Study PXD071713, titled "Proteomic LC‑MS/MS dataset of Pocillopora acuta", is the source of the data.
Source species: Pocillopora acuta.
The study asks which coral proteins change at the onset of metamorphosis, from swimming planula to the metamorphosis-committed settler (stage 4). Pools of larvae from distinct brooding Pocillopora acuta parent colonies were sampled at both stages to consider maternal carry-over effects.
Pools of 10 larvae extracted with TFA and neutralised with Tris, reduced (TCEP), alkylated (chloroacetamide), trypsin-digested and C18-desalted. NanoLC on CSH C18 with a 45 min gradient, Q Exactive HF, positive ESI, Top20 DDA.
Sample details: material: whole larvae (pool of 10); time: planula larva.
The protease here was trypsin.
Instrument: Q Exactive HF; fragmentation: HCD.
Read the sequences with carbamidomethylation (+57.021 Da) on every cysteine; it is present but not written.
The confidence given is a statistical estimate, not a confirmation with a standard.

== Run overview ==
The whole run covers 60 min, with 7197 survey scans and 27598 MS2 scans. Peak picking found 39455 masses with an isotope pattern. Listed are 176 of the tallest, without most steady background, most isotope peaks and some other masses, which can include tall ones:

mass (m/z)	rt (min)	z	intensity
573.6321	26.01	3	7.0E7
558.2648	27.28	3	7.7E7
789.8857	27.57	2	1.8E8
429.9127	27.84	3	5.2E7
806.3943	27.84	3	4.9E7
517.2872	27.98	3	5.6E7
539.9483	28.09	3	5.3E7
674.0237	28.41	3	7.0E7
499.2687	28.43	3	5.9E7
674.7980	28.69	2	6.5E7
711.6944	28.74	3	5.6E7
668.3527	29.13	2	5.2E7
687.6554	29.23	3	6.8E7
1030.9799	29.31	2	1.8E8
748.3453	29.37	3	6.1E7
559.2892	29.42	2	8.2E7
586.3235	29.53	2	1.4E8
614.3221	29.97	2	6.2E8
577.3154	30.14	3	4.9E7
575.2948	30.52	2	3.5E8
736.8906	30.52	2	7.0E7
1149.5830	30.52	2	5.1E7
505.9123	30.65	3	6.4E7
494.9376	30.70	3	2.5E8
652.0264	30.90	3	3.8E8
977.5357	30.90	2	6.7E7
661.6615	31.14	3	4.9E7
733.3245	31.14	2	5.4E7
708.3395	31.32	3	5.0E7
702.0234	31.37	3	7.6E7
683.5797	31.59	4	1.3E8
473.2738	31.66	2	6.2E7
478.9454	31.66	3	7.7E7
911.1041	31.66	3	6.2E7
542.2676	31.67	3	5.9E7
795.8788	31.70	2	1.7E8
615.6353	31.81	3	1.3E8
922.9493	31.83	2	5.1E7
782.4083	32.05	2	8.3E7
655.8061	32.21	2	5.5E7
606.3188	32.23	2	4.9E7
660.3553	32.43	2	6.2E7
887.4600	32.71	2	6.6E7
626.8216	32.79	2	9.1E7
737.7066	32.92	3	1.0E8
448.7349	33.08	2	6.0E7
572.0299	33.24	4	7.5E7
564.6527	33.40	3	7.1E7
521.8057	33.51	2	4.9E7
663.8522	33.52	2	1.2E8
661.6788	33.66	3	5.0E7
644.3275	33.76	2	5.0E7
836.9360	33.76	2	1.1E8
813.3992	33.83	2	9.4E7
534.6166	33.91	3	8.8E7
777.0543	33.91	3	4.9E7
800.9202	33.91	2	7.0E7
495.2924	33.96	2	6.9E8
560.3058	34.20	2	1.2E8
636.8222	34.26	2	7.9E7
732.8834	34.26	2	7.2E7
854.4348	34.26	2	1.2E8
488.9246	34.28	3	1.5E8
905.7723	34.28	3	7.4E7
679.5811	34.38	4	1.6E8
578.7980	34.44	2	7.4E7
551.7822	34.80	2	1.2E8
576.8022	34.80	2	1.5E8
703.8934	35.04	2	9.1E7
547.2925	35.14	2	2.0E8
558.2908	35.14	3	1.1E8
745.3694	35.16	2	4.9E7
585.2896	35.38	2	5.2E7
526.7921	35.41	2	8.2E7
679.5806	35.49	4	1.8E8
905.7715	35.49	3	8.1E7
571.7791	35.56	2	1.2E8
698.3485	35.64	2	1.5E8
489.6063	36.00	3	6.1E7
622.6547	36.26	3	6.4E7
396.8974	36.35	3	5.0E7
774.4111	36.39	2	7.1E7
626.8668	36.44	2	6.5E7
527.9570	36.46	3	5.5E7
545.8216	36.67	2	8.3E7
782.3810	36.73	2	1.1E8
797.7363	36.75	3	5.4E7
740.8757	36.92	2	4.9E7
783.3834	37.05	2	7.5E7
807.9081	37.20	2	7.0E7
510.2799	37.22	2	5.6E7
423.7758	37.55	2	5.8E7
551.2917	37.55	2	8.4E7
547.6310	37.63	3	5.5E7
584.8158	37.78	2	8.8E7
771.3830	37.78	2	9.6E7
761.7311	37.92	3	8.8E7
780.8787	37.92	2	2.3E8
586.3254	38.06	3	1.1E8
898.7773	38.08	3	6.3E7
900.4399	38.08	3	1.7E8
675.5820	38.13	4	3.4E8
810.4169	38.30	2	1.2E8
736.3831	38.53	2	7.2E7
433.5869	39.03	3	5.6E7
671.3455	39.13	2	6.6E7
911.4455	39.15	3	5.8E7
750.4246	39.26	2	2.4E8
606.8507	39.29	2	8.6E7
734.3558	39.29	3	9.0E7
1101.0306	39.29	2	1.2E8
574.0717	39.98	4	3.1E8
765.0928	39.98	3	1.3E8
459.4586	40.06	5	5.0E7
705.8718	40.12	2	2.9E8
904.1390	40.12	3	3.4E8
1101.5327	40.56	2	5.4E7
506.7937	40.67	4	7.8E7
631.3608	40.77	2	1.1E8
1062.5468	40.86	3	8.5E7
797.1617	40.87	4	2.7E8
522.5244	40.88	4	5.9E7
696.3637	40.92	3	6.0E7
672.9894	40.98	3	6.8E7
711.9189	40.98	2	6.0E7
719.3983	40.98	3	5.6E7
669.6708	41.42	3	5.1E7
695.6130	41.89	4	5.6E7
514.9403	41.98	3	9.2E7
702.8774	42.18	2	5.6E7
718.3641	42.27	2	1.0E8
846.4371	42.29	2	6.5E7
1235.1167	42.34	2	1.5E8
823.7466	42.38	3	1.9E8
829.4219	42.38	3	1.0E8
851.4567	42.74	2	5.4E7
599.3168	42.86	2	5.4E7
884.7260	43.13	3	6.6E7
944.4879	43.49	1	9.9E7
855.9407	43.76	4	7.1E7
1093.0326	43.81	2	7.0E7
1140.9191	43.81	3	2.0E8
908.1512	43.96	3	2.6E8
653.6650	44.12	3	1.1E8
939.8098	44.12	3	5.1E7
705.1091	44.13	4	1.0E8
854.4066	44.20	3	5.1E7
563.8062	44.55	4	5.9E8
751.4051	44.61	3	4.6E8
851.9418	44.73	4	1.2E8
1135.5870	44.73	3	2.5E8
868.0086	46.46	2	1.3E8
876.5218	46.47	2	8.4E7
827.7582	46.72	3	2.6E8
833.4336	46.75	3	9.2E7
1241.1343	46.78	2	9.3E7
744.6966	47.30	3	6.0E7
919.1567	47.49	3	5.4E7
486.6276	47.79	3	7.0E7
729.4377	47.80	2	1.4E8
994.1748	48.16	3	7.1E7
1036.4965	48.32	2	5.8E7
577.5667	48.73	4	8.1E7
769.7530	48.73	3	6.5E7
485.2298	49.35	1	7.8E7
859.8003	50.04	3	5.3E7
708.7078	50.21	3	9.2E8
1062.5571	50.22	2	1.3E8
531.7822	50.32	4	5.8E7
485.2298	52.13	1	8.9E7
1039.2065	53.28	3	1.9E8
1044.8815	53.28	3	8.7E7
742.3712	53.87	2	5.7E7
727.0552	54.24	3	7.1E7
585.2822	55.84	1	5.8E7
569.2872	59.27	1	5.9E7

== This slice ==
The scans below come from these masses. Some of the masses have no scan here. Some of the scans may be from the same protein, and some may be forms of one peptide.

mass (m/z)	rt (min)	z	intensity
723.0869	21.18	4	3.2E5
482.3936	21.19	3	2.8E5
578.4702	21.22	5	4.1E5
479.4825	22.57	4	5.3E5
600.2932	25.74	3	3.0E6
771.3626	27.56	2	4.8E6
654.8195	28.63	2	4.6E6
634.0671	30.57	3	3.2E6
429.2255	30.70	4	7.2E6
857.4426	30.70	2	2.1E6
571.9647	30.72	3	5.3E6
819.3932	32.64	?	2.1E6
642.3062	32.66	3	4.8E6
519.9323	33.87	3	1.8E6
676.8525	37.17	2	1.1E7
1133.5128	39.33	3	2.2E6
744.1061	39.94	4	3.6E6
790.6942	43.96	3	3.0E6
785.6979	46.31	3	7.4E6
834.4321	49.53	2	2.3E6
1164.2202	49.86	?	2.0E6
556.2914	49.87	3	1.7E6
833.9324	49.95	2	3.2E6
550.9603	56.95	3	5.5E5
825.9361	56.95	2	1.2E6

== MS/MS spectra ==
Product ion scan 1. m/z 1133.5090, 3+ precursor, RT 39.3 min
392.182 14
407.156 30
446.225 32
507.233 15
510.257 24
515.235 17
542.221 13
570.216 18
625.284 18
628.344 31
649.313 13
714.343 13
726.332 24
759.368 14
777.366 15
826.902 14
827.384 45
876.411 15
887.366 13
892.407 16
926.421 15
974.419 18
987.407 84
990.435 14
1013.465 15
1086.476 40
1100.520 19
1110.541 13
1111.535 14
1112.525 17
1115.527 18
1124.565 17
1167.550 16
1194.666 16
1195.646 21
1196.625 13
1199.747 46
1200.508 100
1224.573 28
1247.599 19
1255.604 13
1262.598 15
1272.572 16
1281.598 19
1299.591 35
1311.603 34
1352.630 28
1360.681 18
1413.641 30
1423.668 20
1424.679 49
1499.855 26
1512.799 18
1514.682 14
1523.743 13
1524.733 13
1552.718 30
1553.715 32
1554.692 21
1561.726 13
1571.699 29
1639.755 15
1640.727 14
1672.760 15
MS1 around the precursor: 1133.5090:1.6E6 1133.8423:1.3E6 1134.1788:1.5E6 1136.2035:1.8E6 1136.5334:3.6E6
Ranking: none found

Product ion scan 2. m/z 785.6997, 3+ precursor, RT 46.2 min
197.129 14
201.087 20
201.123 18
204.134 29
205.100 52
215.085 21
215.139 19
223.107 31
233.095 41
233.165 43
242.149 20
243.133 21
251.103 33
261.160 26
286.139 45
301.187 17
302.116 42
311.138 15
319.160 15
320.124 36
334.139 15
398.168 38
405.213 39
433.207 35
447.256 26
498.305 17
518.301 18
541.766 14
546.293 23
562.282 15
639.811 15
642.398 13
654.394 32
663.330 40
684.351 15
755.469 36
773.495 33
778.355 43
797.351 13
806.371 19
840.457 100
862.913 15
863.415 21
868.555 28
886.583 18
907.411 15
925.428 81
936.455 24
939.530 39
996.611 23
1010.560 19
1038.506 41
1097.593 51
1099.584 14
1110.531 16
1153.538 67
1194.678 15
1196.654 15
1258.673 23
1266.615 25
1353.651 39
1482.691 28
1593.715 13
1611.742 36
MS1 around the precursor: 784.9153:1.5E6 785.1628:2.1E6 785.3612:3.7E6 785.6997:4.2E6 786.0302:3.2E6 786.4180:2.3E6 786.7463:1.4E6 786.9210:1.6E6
Ranking:
1. MTSYFIEESLDIFDTDKDGK picked at isotope +1 99%
From: a variant or close relative of EF-hand domain-containing protein (pdam_00000854, A0A3M6TVG3, Pocillopora damicornis)
Peaks accounted for:
201.123 → internal-SL
204.134 → y2
205.100 → a2
215.085 → b2-H2O
215.139 → internal-IE-CO
223.107 → internal-SY-CO
233.095 → b2
233.165 → internal-FI-CO
243.133 → internal-IE
251.103 → internal-SY
261.160 → internal-FI
302.116 → b3-H2O
311.138 → internal-YF
319.160 → y3
320.124 → b3
398.168 → internal-SYF
447.256 → y4
562.282 → y5
663.330 → y6
778.355 → y7
806.371 → y14++
862.913 → y15++
863.415 → y15++ iso1
907.411 → y8-H2O
925.428 → y8
936.455 → y16++
1038.506 → y9
1153.538 → y10
1266.615 → y11
1353.651 → y12
1482.691 → y13
1593.715 → y14-H2O
1611.742 → y14

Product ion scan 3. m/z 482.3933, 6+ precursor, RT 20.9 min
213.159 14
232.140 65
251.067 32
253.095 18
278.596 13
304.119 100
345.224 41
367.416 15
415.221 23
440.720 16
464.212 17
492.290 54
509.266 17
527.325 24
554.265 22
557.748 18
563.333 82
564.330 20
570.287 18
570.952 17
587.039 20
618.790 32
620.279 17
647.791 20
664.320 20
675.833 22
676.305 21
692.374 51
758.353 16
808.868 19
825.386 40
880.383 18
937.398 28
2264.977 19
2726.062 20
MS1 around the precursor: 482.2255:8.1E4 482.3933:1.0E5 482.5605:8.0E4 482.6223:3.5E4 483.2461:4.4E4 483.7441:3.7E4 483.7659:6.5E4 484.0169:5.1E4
Ranking:
1. VSDEDHYKKGEHNLEYDHEAFLGR picked at isotope +1 85%
2. VSDEDHYKKGEHN(deam)LEYDHEAFLGR 5%
Deamidation and a 13C precursor both add about 1 Da.
From: EF-hand domain-containing protein (pdam_00000854, A0A3M6TVG3, Pocillopora damicornis)
Peaks accounted for, taking the likeliest candidate:
232.140 → y2
345.224 → y3
415.221 → y7++
492.290 → y4
554.265 → y9++
563.333 → y5
618.790 → y10++
692.374 → y6

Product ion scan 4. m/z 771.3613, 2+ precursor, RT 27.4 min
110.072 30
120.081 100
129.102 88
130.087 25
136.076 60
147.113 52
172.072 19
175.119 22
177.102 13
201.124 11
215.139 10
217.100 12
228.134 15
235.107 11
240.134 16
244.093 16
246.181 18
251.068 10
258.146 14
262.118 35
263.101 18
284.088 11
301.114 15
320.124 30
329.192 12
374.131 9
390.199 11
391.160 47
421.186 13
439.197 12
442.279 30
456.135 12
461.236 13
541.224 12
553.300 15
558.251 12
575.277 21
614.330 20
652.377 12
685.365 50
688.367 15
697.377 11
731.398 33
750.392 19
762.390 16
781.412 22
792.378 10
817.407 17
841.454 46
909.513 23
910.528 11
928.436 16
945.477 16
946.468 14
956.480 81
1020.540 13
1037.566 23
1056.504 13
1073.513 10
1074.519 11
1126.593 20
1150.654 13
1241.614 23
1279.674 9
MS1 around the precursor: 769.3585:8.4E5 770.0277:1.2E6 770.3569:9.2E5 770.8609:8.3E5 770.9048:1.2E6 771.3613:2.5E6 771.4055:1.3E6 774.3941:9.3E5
Ranking:
1. NGEDGIDGVAGDIGPR 99%
From: Collagen IV NC1 domain-containing protein (pdam_00001816, A0A3M6TNY8, Pocillopora damicornis)
Peaks accounted for:
172.072 → b2
175.119 → y1
228.134 → internal-GVA
244.093 → internal-AGD
284.088 → b3-NH3
301.114 → b3
329.192 → y3
442.279 → y4
456.135 → b5-NH3
614.330 → y6
685.365 → y7
841.454 → y9
956.480 → y10
1126.593 → y12
1241.614 → y13
Further peaks fit a co-eluting peptide: FNEIQKEVSGYVK (2+, m/z 770.90): y1 147.113, y2 246.181, b2 262.118, b3 391.160, y5 553.300, y7 781.412, y9 1037.566, y10 1150.654

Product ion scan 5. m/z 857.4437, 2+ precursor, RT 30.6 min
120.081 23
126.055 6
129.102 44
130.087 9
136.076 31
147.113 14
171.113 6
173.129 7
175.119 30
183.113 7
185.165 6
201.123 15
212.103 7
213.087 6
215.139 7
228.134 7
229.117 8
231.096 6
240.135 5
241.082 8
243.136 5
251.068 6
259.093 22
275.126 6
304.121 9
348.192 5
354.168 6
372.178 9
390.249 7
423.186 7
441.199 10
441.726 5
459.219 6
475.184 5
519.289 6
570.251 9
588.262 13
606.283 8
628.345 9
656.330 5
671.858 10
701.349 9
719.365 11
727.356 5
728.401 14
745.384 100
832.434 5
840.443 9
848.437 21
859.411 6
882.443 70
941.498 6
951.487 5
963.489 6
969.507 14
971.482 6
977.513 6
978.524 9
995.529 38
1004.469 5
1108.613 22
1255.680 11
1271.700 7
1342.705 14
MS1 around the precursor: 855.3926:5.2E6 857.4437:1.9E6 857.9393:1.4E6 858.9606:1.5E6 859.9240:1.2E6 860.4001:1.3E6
Ranking:
1. EELSFLLHPEESKR 99%
From: EF-hand domain-containing protein (pdam_00000854, A0A3M6TVG3, Pocillopora damicornis)
Peaks accounted for:
120.081 → immonium F
173.129 → internal-LS-CO
175.119 → y1
183.113 → internal-LS-H2O
201.123 → internal-LS
215.139 → internal-EL-CO
231.096 → a2
241.082 → b2-H2O
243.136 → internal-EL
259.093 → b2
348.192 → internal-LSF
354.168 → b3-H2O
372.178 → b3
390.249 → y3
441.199 → b4-H2O
441.726 → y7++
519.289 → y4
588.262 → b5-H2O
606.283 → b5
628.345 → y10++
671.858 → y11++
701.349 → b6-H2O
719.365 → b6
728.401 → y12++
745.384 → y6
848.437 → prec-H2O++
882.443 → y7
951.487 → b8-H2O
969.507 → b8
977.513 → y8-H2O
995.529 → y8
1108.613 → y9
1255.680 → y10
1342.705 → y11

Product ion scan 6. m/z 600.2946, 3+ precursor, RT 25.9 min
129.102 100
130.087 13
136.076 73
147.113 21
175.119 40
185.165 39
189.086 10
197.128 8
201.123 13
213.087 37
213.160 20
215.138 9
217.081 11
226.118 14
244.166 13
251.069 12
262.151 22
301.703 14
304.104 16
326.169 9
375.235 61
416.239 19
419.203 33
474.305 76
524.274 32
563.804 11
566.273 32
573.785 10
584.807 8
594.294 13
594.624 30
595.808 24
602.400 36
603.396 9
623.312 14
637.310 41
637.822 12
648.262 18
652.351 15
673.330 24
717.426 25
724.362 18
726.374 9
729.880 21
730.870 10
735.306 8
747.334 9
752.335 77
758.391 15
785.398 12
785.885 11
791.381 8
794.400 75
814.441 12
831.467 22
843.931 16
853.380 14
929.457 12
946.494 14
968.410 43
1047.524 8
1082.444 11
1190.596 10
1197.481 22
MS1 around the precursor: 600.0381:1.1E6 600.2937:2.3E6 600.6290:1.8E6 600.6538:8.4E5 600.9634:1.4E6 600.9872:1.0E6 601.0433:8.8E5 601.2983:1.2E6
Ranking:
1. RFDFADTDNDKVLSR 99%
From: EF-hand domain-containing protein (pdam_00000854, A0A3M6TVG3, Pocillopora damicornis)
Peaks accounted for:
175.119 → y1
185.165 → internal-VL-CO
189.086 → internal-DT-CO
201.123 → internal-LS
213.160 → internal-VL
217.081 → internal-DT
262.151 → y2
301.703 → y5++
375.235 → y3
416.239 → y7++
419.203 → b3
474.305 → y4
524.274 → y9++
566.273 → b4
594.294 → prec-H2O+++
594.624 → prec-NH3+++
602.400 → y5
637.310 → b5
717.426 → y6
735.306 → b6-NH3
752.335 → b6
814.441 → y7-NH3
831.467 → y7
853.380 → b7
946.494 → y8
968.410 → b8
1082.444 → b9
1197.481 → b10

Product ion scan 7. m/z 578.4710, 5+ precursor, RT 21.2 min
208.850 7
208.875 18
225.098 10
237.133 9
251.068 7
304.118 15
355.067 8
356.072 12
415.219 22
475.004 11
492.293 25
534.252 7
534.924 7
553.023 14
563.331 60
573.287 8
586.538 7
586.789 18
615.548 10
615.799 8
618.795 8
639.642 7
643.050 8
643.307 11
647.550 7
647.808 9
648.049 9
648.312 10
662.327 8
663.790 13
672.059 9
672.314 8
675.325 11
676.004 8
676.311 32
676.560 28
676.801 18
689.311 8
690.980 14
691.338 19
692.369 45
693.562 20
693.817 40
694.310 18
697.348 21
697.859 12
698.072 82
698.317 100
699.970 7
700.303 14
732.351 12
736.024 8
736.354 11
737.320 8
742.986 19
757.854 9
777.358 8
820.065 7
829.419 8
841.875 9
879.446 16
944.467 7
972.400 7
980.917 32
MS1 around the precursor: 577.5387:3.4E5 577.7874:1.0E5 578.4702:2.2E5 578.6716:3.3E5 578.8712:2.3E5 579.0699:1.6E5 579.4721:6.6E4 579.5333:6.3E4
Ranking:
1. VSDEDHYKKGEHNLEYDHEAFLGR 90%
From: EF-hand domain-containing protein (pdam_00000854, A0A3M6TVG3, Pocillopora damicornis)
Peaks accounted for:
415.219 → y7++
492.293 → y4
534.252 → y13+++
563.331 → y5
618.795 → y10++
675.325 → y11++
692.369 → y6
732.351 → y12++
736.024 → y18+++
736.354 → y18+++ iso1
820.065 → y20+++
829.419 → y7
944.467 → y8

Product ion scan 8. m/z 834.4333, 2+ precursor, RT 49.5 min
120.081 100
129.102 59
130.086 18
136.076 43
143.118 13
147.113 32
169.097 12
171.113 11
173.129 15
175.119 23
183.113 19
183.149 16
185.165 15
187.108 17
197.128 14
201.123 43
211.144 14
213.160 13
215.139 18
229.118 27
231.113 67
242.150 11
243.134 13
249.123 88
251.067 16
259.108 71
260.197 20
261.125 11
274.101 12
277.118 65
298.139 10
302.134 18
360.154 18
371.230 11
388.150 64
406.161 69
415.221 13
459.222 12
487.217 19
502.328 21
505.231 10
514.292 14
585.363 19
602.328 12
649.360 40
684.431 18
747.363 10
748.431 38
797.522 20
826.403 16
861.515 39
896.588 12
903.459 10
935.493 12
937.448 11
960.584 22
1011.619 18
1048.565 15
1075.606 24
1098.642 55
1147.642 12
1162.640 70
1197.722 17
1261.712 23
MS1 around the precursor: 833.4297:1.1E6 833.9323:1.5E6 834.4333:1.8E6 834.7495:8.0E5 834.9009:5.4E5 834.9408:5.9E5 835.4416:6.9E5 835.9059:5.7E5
Ranking:
1. EFEVSDVLVM(ox)LEIK picked at isotope +1 99%
From: Uncharacterized protein (pdam_00015222, A0A3M6TAZ4, Pocillopora damicornis)
Peaks accounted for:
120.081 → immonium F
129.102 → y1-H2O
130.086 → y1-NH3
147.113 → y1
169.097 → internal-VS-H2O
185.165 → internal-VL-CO
187.108 → internal-VS
201.123 → internal-EV-CO
213.160 → internal-VL
215.139 → internal-LE-CO
229.118 → internal-EV
243.134 → internal-LE
249.123 → a2
259.108 → b2-H2O
260.197 → y2
261.125 → internal-M(ox)L
277.118 → b2
302.134 → internal-VSD
371.230 → y3-H2O
388.150 → b3-H2O
406.161 → b3
415.221 → internal-SDVL
487.217 → b4-H2O
502.328 → y4
505.231 → b4
585.363 → y5-CH4SO
649.360 → y5
684.431 → y6-CH4SO
748.431 → y6
861.515 → y7
896.588 → y8-CH4SO
960.584 → y8
1075.606 → y9
1098.642 → y10-CH4SO
1162.640 → y10
1261.712 → y11

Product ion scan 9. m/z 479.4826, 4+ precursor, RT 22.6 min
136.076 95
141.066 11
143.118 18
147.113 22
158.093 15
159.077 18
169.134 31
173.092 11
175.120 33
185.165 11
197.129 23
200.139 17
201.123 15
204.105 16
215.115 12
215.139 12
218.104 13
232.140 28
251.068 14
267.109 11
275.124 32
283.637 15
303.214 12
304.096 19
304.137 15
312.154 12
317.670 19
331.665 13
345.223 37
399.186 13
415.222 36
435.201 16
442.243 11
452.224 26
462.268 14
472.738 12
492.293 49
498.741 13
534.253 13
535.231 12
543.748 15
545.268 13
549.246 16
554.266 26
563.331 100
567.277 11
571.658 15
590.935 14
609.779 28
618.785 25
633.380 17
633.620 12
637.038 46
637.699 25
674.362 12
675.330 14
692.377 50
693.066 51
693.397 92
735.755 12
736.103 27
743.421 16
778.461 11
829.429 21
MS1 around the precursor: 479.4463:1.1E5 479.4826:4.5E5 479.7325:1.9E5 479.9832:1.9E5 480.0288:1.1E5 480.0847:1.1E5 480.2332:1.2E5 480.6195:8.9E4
Against scan 7, the neutral mass is about 973.42 Da lighter. Shared peaks include that scan's y4, y5, y6, y7, y7++, y10++, y11++ and y13+++.
Ranking:
1. KGEHNLEYDHEAFLGR 99%
From: EF-hand domain-containing protein (pdam_00000854, A0A3M6TVG3, Pocillopora damicornis)
Peaks accounted for:
136.076 → immonium Y
158.093 → y1-NH3
175.120 → y1
215.115 → y2-NH3
218.104 → b4-NH3++
232.140 → y2
267.109 → internal-EH
275.124 → b5-NH3++
283.637 → b5++
331.665 → b6-NH3++
345.223 → y3
415.222 → y7++
435.201 → b4-NH3
452.224 → b4
472.738 → y8++
492.293 → y4
534.253 → y13+++
535.231 → b9-NH3++
543.748 → b9++
545.268 → y9-H2O++
549.246 → b5-NH3
554.266 → y9++
563.331 → y5
609.779 → y10-H2O++
618.785 → y10++
674.362 → y6-H2O
675.330 → y11++
692.377 → y6
829.429 → y7

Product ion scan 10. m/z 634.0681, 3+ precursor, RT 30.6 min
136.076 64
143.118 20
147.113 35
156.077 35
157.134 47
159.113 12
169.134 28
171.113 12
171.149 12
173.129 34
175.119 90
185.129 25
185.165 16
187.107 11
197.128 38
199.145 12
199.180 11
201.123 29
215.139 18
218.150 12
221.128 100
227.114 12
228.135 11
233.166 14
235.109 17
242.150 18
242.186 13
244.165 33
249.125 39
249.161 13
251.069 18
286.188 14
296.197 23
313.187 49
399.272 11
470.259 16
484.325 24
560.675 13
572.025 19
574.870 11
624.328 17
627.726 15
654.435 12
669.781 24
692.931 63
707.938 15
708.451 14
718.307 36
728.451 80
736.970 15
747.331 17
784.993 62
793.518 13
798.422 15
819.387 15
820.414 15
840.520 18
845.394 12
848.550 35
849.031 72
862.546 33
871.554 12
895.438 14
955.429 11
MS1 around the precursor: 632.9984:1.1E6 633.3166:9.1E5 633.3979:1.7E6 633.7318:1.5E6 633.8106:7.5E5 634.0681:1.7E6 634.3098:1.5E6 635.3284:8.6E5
Ranking:
1. ALQIAPRPVAGALRPIVR picked at isotope +2 75%
2. other 25%
From: 60S ribosomal protein L13 (pdam_00015795, A0A3M6UBV1, Pocillopora damicornis), if the peptide is right
Peaks accounted for:
157.134 → a2
175.119 → y1
185.129 → b2
228.135 → internal-VAG
242.150 → internal-GAL
313.187 → b3
484.325 → y4
572.025 → y16+++
574.870 → y11++
627.726 → prec-NH3+++
692.931 → y13-NH3++
707.938 → b14++
728.451 → y14-NH3++
736.970 → y14++
784.993 → y15-NH3++
793.518 → y15++
849.031 → y16-NH3++
862.546 → b17++

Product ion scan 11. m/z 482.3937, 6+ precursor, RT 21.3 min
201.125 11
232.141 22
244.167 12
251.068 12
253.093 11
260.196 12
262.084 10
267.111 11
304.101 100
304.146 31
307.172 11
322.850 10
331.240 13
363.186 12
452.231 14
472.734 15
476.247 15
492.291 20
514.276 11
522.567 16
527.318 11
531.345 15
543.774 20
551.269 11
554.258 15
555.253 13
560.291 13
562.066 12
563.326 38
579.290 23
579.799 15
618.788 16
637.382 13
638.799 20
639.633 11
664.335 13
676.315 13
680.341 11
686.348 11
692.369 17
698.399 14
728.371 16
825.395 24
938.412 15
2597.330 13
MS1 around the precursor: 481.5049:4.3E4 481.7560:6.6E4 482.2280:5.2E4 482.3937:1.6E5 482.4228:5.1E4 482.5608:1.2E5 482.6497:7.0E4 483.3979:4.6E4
Ranking:
1. VSDEDHYKKGEHNLEYDHEAFLGR picked at isotope +1 85%
2. other 15%
From: EF-hand domain-containing protein (pdam_00000854, A0A3M6TVG3, Pocillopora damicornis)
Peaks accounted for:
232.141 → y2
472.734 → y8++
492.291 → y4
554.258 → y9++
563.326 → y5
618.788 → y10++
692.369 → y6

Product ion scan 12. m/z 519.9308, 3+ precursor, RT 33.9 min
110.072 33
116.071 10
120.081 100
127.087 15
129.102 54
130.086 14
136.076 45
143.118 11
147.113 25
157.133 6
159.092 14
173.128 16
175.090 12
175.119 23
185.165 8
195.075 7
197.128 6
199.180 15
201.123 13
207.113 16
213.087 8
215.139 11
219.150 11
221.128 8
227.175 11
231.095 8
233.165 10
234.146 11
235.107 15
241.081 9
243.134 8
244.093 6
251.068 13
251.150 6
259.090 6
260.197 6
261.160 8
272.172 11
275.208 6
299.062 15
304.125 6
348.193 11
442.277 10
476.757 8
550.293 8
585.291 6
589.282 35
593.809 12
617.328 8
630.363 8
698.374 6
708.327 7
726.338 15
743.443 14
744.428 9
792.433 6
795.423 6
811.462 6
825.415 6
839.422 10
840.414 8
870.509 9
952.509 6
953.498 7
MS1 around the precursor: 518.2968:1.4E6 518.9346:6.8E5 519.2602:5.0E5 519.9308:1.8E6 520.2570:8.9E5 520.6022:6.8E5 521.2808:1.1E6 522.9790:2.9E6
Against scan 5, the neutral mass is about 156.10 Da lighter. Recurring here: that scan's b2. Shifted by that mass: that scan's y3 to 234.146 (y2 here), y6 to 589.282 (y5 here), y7 to 726.338 (y6 here), y8 to 839.422 (y7 here), y9 to 952.509 (y8 here).
Ranking:
1. EELSFLLHPEESK 99%
From: EF-hand domain-containing protein (pdam_00000854, A0A3M6TVG3, Pocillopora damicornis)
Peaks accounted for:
110.072 → immonium H
120.081 → immonium F
129.102 → y1-H2O
130.086 → y1-NH3
147.113 → y1
231.095 → a2
234.146 → y2
241.081 → b2-H2O
259.090 → b2
348.193 → internal-LSF
476.757 → y8++
550.293 → y9++
585.291 → y10-NH3++
589.282 → y5
593.809 → y10++
708.327 → y6-H2O
726.338 → y6
839.422 → y7
952.509 → y8

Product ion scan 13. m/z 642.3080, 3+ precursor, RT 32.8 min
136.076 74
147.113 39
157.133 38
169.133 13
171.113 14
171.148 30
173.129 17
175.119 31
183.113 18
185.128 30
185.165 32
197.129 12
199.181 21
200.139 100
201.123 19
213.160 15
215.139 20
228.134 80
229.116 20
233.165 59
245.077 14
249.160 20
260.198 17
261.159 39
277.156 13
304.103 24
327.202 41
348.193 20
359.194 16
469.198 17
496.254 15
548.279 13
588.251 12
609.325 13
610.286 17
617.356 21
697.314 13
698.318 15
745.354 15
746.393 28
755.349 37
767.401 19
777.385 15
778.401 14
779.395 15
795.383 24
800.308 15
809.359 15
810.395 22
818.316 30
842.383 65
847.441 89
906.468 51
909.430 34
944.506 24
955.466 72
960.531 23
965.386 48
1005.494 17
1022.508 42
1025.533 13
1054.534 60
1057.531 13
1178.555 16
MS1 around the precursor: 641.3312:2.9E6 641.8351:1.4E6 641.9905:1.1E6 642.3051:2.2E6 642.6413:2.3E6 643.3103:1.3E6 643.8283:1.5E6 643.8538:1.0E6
Ranking:
1. AGDDDKDTFLTEDELIK 90%
From: EF-hand domain-containing protein (pdam_00000854, A0A3M6TVG3, Pocillopora damicornis)
Peaks accounted for:
147.113 → y1
260.198 → y2
617.356 → y5
746.393 → y6
800.308 → b8-H2O
818.316 → b8
847.441 → y7
960.531 → y8
965.386 → b9
Further peaks fit a co-eluting peptide: NIVLSGGSTMFR (2+, m/z 641.33): y1 175.119, b2 228.134, b3 327.202, y7 755.349, y8 842.383, y9 955.466, y10 1054.534

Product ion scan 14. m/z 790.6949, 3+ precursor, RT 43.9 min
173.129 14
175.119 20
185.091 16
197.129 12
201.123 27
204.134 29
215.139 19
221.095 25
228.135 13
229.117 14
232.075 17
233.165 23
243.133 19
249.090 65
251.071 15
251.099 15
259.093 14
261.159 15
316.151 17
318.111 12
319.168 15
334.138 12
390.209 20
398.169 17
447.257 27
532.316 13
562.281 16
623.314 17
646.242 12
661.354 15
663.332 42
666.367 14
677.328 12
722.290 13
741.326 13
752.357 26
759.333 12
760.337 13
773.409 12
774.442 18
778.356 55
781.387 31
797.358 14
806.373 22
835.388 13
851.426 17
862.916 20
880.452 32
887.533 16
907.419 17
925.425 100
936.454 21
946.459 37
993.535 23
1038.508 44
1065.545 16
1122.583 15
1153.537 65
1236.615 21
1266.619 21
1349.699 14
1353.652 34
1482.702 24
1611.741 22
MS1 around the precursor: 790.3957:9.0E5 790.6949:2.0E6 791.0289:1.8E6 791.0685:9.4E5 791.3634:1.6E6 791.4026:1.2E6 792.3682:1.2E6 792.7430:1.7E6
Ranking:
1. M(ox)TSYFIEESLDIFDTDKDGK 99%
From: a variant or close relative of EF-hand domain-containing protein (pdam_00000854, A0A3M6TVG3, Pocillopora damicornis)
Peaks accounted for:
173.129 → internal-SL-CO
185.091 → b2-CH4SO
201.123 → internal-SL
204.134 → y2
215.139 → internal-IE-CO
221.095 → a2
229.117 → internal-LD
233.165 → internal-FI-CO
243.133 → internal-IE
249.090 → b2
259.093 → internal-EE
261.159 → internal-FI
316.151 → internal-SLD
318.111 → b3-H2O
398.169 → internal-SYF
447.257 → y4
562.281 → y5
663.332 → y6
677.328 → y12++
741.326 → b6-H2O
759.333 → b6
778.356 → y7
797.358 → y14-H2O++
806.373 → y14++
862.916 → y15++
907.419 → y8-H2O
925.425 → y8
936.454 → y16++
1038.508 → y9
1153.537 → y10
1266.619 → y11
1353.652 → y12
1482.702 → y13
1611.741 → y14

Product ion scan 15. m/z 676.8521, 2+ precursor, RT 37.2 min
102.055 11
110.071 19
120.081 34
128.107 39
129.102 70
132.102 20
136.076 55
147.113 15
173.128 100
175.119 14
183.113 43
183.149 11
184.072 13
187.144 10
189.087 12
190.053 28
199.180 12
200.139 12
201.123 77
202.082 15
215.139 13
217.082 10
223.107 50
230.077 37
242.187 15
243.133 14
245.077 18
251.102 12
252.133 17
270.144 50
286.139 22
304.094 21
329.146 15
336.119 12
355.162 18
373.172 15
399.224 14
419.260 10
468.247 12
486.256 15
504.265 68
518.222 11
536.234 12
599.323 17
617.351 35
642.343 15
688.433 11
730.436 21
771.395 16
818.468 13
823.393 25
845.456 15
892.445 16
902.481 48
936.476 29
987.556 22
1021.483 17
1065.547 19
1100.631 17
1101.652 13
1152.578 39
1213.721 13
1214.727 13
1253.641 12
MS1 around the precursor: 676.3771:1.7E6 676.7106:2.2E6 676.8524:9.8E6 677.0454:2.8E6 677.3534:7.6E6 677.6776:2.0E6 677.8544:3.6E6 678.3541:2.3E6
Ranking:
1. VTSYGDLLKDEL 99%
From: EF-hand domain-containing protein (pdam_00000854, A0A3M6TVG3, Pocillopora damicornis)
Peaks accounted for:
102.055 → immonium E
132.102 → y1
136.076 → immonium Y
173.128 → a2
183.113 → b2-H2O
189.087 → internal-TS
201.123 → b2
217.082 → internal-DE-CO
223.107 → internal-SY-CO
242.187 → internal-LK
243.133 → y2-H2O
245.077 → internal-DE
251.102 → internal-SY
270.144 → b3-H2O
286.139 → internal-GDL
336.119 → internal-YGD
355.162 → internal-KDE-H2O
373.172 → internal-KDE
399.224 → internal-GDLL
486.256 → y4-H2O
504.265 → y4
617.351 → y5
730.436 → y6
845.456 → y7
902.481 → y8
1065.547 → y9
1152.578 → y10

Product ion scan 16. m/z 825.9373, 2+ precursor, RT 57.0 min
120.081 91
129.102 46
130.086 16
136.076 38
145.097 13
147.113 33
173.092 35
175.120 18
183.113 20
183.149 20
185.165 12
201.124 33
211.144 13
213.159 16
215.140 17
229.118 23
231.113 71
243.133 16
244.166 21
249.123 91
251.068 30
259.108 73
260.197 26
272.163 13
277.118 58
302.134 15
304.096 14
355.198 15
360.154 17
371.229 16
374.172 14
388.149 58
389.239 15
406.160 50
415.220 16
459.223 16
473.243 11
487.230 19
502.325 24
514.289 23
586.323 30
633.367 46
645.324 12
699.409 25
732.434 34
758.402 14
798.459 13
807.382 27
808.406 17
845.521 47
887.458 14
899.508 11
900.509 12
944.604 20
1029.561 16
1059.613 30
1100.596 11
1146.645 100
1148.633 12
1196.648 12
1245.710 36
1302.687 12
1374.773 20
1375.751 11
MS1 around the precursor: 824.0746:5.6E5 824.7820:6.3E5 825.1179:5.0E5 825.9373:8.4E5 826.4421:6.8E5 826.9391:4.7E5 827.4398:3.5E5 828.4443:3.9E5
Ranking:
1. EFEVSDVLVMLEIK 99%
From: Uncharacterized protein (pdam_00015222, A0A3M6TAZ4, Pocillopora damicornis)
Peaks accounted for:
120.081 → immonium F
129.102 → y1-H2O
130.086 → y1-NH3
147.113 → y1
185.165 → internal-VL-CO
201.124 → internal-EV-CO
213.159 → internal-VL
215.140 → internal-LE-CO
229.118 → internal-EV
243.133 → internal-LE
249.123 → a2
259.108 → b2-H2O
260.197 → y2
277.118 → b2
302.134 → internal-VSD
371.229 → y3-H2O
374.172 → internal-MLE
388.149 → b3-H2O
389.239 → y3
406.160 → b3
415.220 → internal-SDVL
473.243 → internal-VMLE
502.325 → y4
633.367 → y5
732.434 → y6
845.521 → y7
1059.613 → y9
1146.645 → y10
1245.710 → y11

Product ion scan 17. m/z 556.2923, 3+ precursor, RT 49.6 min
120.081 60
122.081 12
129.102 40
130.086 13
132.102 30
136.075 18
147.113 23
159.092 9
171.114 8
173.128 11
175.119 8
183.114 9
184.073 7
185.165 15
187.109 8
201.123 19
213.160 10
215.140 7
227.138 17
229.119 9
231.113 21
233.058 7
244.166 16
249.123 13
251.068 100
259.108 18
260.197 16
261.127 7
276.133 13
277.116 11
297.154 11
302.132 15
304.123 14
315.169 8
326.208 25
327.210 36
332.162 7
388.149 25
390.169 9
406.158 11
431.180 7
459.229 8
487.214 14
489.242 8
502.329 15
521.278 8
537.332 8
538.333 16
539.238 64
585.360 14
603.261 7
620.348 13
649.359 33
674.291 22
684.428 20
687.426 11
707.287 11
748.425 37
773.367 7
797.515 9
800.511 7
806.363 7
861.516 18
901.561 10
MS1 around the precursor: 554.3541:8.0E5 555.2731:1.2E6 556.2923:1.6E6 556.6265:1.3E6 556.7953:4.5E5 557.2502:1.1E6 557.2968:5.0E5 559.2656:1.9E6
Compared with scan 16, the neutral mass is about 16.00 Da heavier. Recurring here: scan 16's b2, b3, y1, y2 and y4. Moved by the same mass: that scan's y5 to 649.359, y6 to 748.425, y7 to 861.516.
Ranking:
1. EFEVSDVLVM(ox)LEIK 99%
From: Uncharacterized protein (pdam_00015222, A0A3M6TAZ4, Pocillopora damicornis)
Peaks accounted for:
120.081 → immonium F
129.102 → y1-H2O
130.086 → y1-NH3
147.113 → y1
249.123 → a2
259.108 → b2-H2O
260.197 → y2
277.116 → b2
302.132 → internal-VSD
388.149 → b3-H2O
390.169 → internal-M(ox)LE
406.158 → b3
431.180 → internal-EVSD
487.214 → b4-H2O
502.329 → y4
585.360 → y5-CH4SO
649.359 → y5
684.428 → y6-CH4SO
707.287 → b6
748.425 → y6
797.515 → y7-CH4SO
806.363 → b7
861.516 → y7

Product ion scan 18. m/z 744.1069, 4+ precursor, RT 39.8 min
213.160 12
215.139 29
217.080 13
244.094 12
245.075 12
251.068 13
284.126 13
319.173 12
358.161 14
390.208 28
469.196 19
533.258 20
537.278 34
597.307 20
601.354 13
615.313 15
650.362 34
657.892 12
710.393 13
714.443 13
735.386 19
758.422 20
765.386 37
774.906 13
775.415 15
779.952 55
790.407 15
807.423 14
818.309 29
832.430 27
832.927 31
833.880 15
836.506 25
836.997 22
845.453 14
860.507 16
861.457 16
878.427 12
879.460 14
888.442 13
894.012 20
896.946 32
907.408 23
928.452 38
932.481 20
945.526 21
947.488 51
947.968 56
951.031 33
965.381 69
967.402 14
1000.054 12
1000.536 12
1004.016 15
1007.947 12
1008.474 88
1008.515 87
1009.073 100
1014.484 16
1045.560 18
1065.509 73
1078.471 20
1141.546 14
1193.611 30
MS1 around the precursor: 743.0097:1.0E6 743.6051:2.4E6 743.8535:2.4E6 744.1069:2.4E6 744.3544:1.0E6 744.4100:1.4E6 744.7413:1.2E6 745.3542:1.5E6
Ranking:
1. AGDDDKDTFLTEDELIKHYDIFAGSR picked at isotope +2 99%
From: EF-hand domain-containing protein (pdam_00000854, A0A3M6TVG3, Pocillopora damicornis)
Peaks accounted for:
244.094 → b3
319.173 → y3
358.161 → internal-DEL
390.208 → y4
533.258 → y9++
537.278 → y5
597.307 → y10++
650.362 → y6
710.393 → y12++
765.386 → y7
774.906 → y13++
775.415 → y13++ iso1
818.309 → b8
832.430 → y14++
832.927 → y14++ iso1
888.442 → y15-NH3++
896.946 → y15++
928.452 → y8
947.488 → y16++
965.381 → b9
1004.016 → y17++
1065.509 → y9
1078.471 → b10
1193.611 → y10

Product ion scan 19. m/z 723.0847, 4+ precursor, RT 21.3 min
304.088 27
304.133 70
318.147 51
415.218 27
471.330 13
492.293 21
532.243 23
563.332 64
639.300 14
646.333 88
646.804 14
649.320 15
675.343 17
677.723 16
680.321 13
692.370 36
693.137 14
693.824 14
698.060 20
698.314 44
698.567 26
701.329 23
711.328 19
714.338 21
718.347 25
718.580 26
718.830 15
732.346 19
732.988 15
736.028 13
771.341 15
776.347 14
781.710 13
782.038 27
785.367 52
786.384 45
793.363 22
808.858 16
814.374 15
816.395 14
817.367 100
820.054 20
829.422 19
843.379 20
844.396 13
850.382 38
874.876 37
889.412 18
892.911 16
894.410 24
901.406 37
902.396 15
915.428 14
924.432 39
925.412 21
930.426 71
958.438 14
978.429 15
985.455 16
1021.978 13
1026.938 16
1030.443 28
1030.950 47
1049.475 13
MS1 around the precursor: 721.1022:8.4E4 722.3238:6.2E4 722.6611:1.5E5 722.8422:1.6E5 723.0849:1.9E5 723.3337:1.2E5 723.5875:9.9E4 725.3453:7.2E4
Ranking:
1. VSDEDHYKKGEHN(deam)LEYDHEAFLGR 35%
2. VSDEDHYKKGEHNLEYDHEAFLGR picked at isotope +1 35%
3. other 30%
Deamidation and a 13C precursor both add about 1 Da.
From: EF-hand domain-containing protein (pdam_00000854, A0A3M6TVG3, Pocillopora damicornis), if the peptide is right
Peaks accounted for, taking the likeliest candidate:
415.218 → y7++
492.293 → y4
563.332 → y5
639.300 → y16+++
675.343 → y6-NH3
692.370 → y6
698.314 → y23++++
698.567 → y23++++ iso1
718.580 → prec-H2O++++
718.830 → prec-NH3++++
776.347 → b19+++
782.038 → y19+++
829.422 → y7
894.410 → y15++
958.438 → y16++
1030.950 → b17++

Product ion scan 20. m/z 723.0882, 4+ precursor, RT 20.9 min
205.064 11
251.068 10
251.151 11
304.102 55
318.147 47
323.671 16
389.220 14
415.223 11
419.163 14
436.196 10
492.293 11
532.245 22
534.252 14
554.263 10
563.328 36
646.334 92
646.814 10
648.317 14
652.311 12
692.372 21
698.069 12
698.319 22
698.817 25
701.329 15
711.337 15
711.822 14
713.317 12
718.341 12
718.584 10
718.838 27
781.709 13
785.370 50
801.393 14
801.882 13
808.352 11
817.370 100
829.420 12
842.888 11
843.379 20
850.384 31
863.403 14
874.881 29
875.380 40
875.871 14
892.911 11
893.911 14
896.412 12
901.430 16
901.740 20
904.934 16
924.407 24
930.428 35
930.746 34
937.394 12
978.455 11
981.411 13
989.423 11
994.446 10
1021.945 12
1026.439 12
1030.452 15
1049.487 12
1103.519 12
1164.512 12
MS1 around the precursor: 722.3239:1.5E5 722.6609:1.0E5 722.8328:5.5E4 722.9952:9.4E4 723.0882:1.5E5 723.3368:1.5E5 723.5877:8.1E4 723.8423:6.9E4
Ranking:
1. VSDEDHYKKGEHNLEYDHEAFLGR picked at isotope +1 99%
From: EF-hand domain-containing protein (pdam_00000854, A0A3M6TVG3, Pocillopora damicornis)
Peaks accounted for:
389.220 → internal-AFLG
415.223 → y7++
492.293 → y4
534.252 → y13+++
554.263 → y9++
563.328 → y5
692.372 → y6
698.069 → y23++++
698.319 → y23++++ iso1
713.317 → b12++
718.341 → prec-H2O++++
718.584 → prec-NH3++++
718.838 → prec-NH3++++ iso1
781.709 → y19+++
829.420 → y7
893.911 → y15++
901.430 → y22+++
930.428 → y23+++
1021.945 → b17-NH3++
1030.452 → b17++
1103.519 → y18++

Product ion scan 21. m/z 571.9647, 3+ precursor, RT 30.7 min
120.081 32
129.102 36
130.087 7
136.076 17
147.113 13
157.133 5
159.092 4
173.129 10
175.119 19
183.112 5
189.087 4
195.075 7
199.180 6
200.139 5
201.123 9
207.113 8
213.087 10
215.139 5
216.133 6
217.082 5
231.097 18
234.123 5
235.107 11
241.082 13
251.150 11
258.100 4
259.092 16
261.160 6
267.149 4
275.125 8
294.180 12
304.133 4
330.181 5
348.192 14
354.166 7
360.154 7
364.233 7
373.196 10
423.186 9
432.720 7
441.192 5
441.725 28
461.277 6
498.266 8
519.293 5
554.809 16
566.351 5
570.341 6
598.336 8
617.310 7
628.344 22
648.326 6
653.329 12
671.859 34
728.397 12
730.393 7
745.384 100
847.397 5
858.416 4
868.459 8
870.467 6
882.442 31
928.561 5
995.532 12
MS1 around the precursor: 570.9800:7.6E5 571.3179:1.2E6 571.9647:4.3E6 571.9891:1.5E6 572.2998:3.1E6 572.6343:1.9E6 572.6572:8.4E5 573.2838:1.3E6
The same neutral mass as scan 5, at another charge and at about the same time. The peaks in common include that scan's y4, y6, y7, y7++, y8, y10++, y11++ and y12++.
Ranking:
1. EELSFLLHPEESKR 99%
From: EF-hand domain-containing protein (pdam_00000854, A0A3M6TVG3, Pocillopora damicornis)
Peaks accounted for:
120.081 → immonium F
173.129 → internal-LS-CO
175.119 → y1
183.112 → internal-LS-H2O
189.087 → internal-ES-CO
201.123 → internal-LS
207.113 → internal-SF-CO
216.133 → internal-SK
217.082 → internal-ES
231.097 → a2
235.107 → internal-SF
241.082 → b2-H2O
251.150 → internal-LH
259.092 → b2
261.160 → internal-FL
330.181 → internal-LSF-H2O
348.192 → internal-LSF
354.166 → b3-H2O
364.233 → internal-LLH
373.196 → y6++
432.720 → y7-H2O++
441.192 → b4-H2O
441.725 → y7++
461.277 → internal-LSFL
498.266 → y8++
519.293 → y4
554.809 → y9++
628.344 → y10++
648.326 → y5
671.859 → y11++
728.397 → y12++
745.384 → y6
882.442 → y7
995.532 → y8

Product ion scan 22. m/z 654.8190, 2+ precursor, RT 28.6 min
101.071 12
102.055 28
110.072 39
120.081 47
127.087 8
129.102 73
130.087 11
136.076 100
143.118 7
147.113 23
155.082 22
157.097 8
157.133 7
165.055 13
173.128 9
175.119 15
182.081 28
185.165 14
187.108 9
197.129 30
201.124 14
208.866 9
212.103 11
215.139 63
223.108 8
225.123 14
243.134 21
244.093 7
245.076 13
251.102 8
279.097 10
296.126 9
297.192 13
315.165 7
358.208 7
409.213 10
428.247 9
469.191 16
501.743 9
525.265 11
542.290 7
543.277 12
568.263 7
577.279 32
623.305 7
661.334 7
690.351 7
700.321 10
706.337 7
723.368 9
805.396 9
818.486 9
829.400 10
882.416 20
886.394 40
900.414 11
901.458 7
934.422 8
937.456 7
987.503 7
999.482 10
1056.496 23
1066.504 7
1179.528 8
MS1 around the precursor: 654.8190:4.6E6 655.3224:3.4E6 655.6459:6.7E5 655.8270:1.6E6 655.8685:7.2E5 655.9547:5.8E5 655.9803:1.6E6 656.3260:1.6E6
Ranking:
1. ELEDVKADLNY 99%
From: Uncharacterized protein (pdam_00015222, A0A3M6TAZ4, Pocillopora damicornis)
Peaks accounted for:
102.055 → a1
136.076 → immonium Y
182.081 → y1
215.139 → a2
225.123 → b2-H2O
243.134 → b2
279.097 → y2-NH3
296.126 → y2
315.165 → internal-KAD
409.213 → y3
428.247 → internal-KADL
469.191 → b4-H2O
568.263 → b5-H2O
706.337 → y6-NH3
723.368 → y6
805.396 → y7-NH3
882.416 → b8-H2O
900.414 → b8
937.456 → y8
1066.504 → y9

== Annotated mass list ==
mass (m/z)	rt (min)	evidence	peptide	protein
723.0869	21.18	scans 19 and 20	VSDEDHYKKGEHNLEYDHEAFLGR picked at isotope +1	EF-hand domain-containing protein (A0A3M6TVG3)
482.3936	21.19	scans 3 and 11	VSDEDHYKKGEHNLEYDHEAFLGR picked at isotope +1	EF-hand domain-containing protein (A0A3M6TVG3)
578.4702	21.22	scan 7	VSDEDHYKKGEHNLEYDHEAFLGR	EF-hand domain-containing protein (A0A3M6TVG3)
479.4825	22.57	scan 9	KGEHNLEYDHEAFLGR	EF-hand domain-containing protein (A0A3M6TVG3)
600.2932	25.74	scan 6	RFDFADTDNDKVLSR	EF-hand domain-containing protein (A0A3M6TVG3)
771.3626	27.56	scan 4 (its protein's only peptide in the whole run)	NGEDGIDGVAGDIGPR	Collagen IV NC1 domain-containing protein (A0A3M6TNY8) (rests on one peptide)
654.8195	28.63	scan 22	ELEDVKADLNY	Uncharacterized protein (A0A3M6TAZ4)
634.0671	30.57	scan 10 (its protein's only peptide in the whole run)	ALQIAPRPVAGALRPIVR picked at isotope +2 (uncertain)	60S ribosomal protein L13 (A0A3M6UBV1), if the peptide is right (rests on one peptide)
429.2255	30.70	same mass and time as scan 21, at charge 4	EELSFLLHPEESKR	EF-hand domain-containing protein (A0A3M6TVG3)
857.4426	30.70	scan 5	EELSFLLHPEESKR	EF-hand domain-containing protein (A0A3M6TVG3)
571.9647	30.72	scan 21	EELSFLLHPEESKR	EF-hand domain-containing protein (A0A3M6TVG3)
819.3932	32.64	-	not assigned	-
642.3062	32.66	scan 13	AGDDDKDTFLTEDELIK	EF-hand domain-containing protein (A0A3M6TVG3)
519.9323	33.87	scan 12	EELSFLLHPEESK	EF-hand domain-containing protein (A0A3M6TVG3)
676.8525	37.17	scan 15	VTSYGDLLKDEL	EF-hand domain-containing protein (A0A3M6TVG3)
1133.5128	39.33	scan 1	not assigned	-
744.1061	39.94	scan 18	AGDDDKDTFLTEDELIKHYDIFAGSR picked at isotope +2	EF-hand domain-containing protein (A0A3M6TVG3)
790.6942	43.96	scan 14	M(ox)TSYFIEESLDIFDTDKDGK	a variant or close relative of EF-hand domain-containing protein (A0A3M6TVG3)
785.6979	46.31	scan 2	MTSYFIEESLDIFDTDKDGK picked at isotope +1	a variant or close relative of EF-hand domain-containing protein (A0A3M6TVG3)
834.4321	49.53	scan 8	EFEVSDVLVM(ox)LEIK picked at isotope +1	Uncharacterized protein (A0A3M6TAZ4)
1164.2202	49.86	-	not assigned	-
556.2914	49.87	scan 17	EFEVSDVLVM(ox)LEIK	Uncharacterized protein (A0A3M6TAZ4)
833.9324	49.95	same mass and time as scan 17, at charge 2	EFEVSDVLVM(ox)LEIK	Uncharacterized protein (A0A3M6TAZ4)
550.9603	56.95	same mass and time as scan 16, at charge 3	EFEVSDVLVMLEIK	Uncharacterized protein (A0A3M6TAZ4)
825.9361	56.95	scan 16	EFEVSDVLVMLEIK	Uncharacterized protein (A0A3M6TAZ4)

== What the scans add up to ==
- Scans 2, 3, 5, 6, 7, 9, 11, 12, 13, 14, 15, 18, 20 and 21: 9 peptides of EF-hand domain-containing protein (pdam_00000854, A0A3M6TVG3, Pocillopora damicornis) or of its close relatives. Scan 19 may belong here too.
- Scans 8, 16, 17 and 22: 2 peptides of Uncharacterized protein (pdam_00015222, A0A3M6TAZ4, Pocillopora damicornis). These scans cover residues 92-105 and 231-241 of its 241 residues.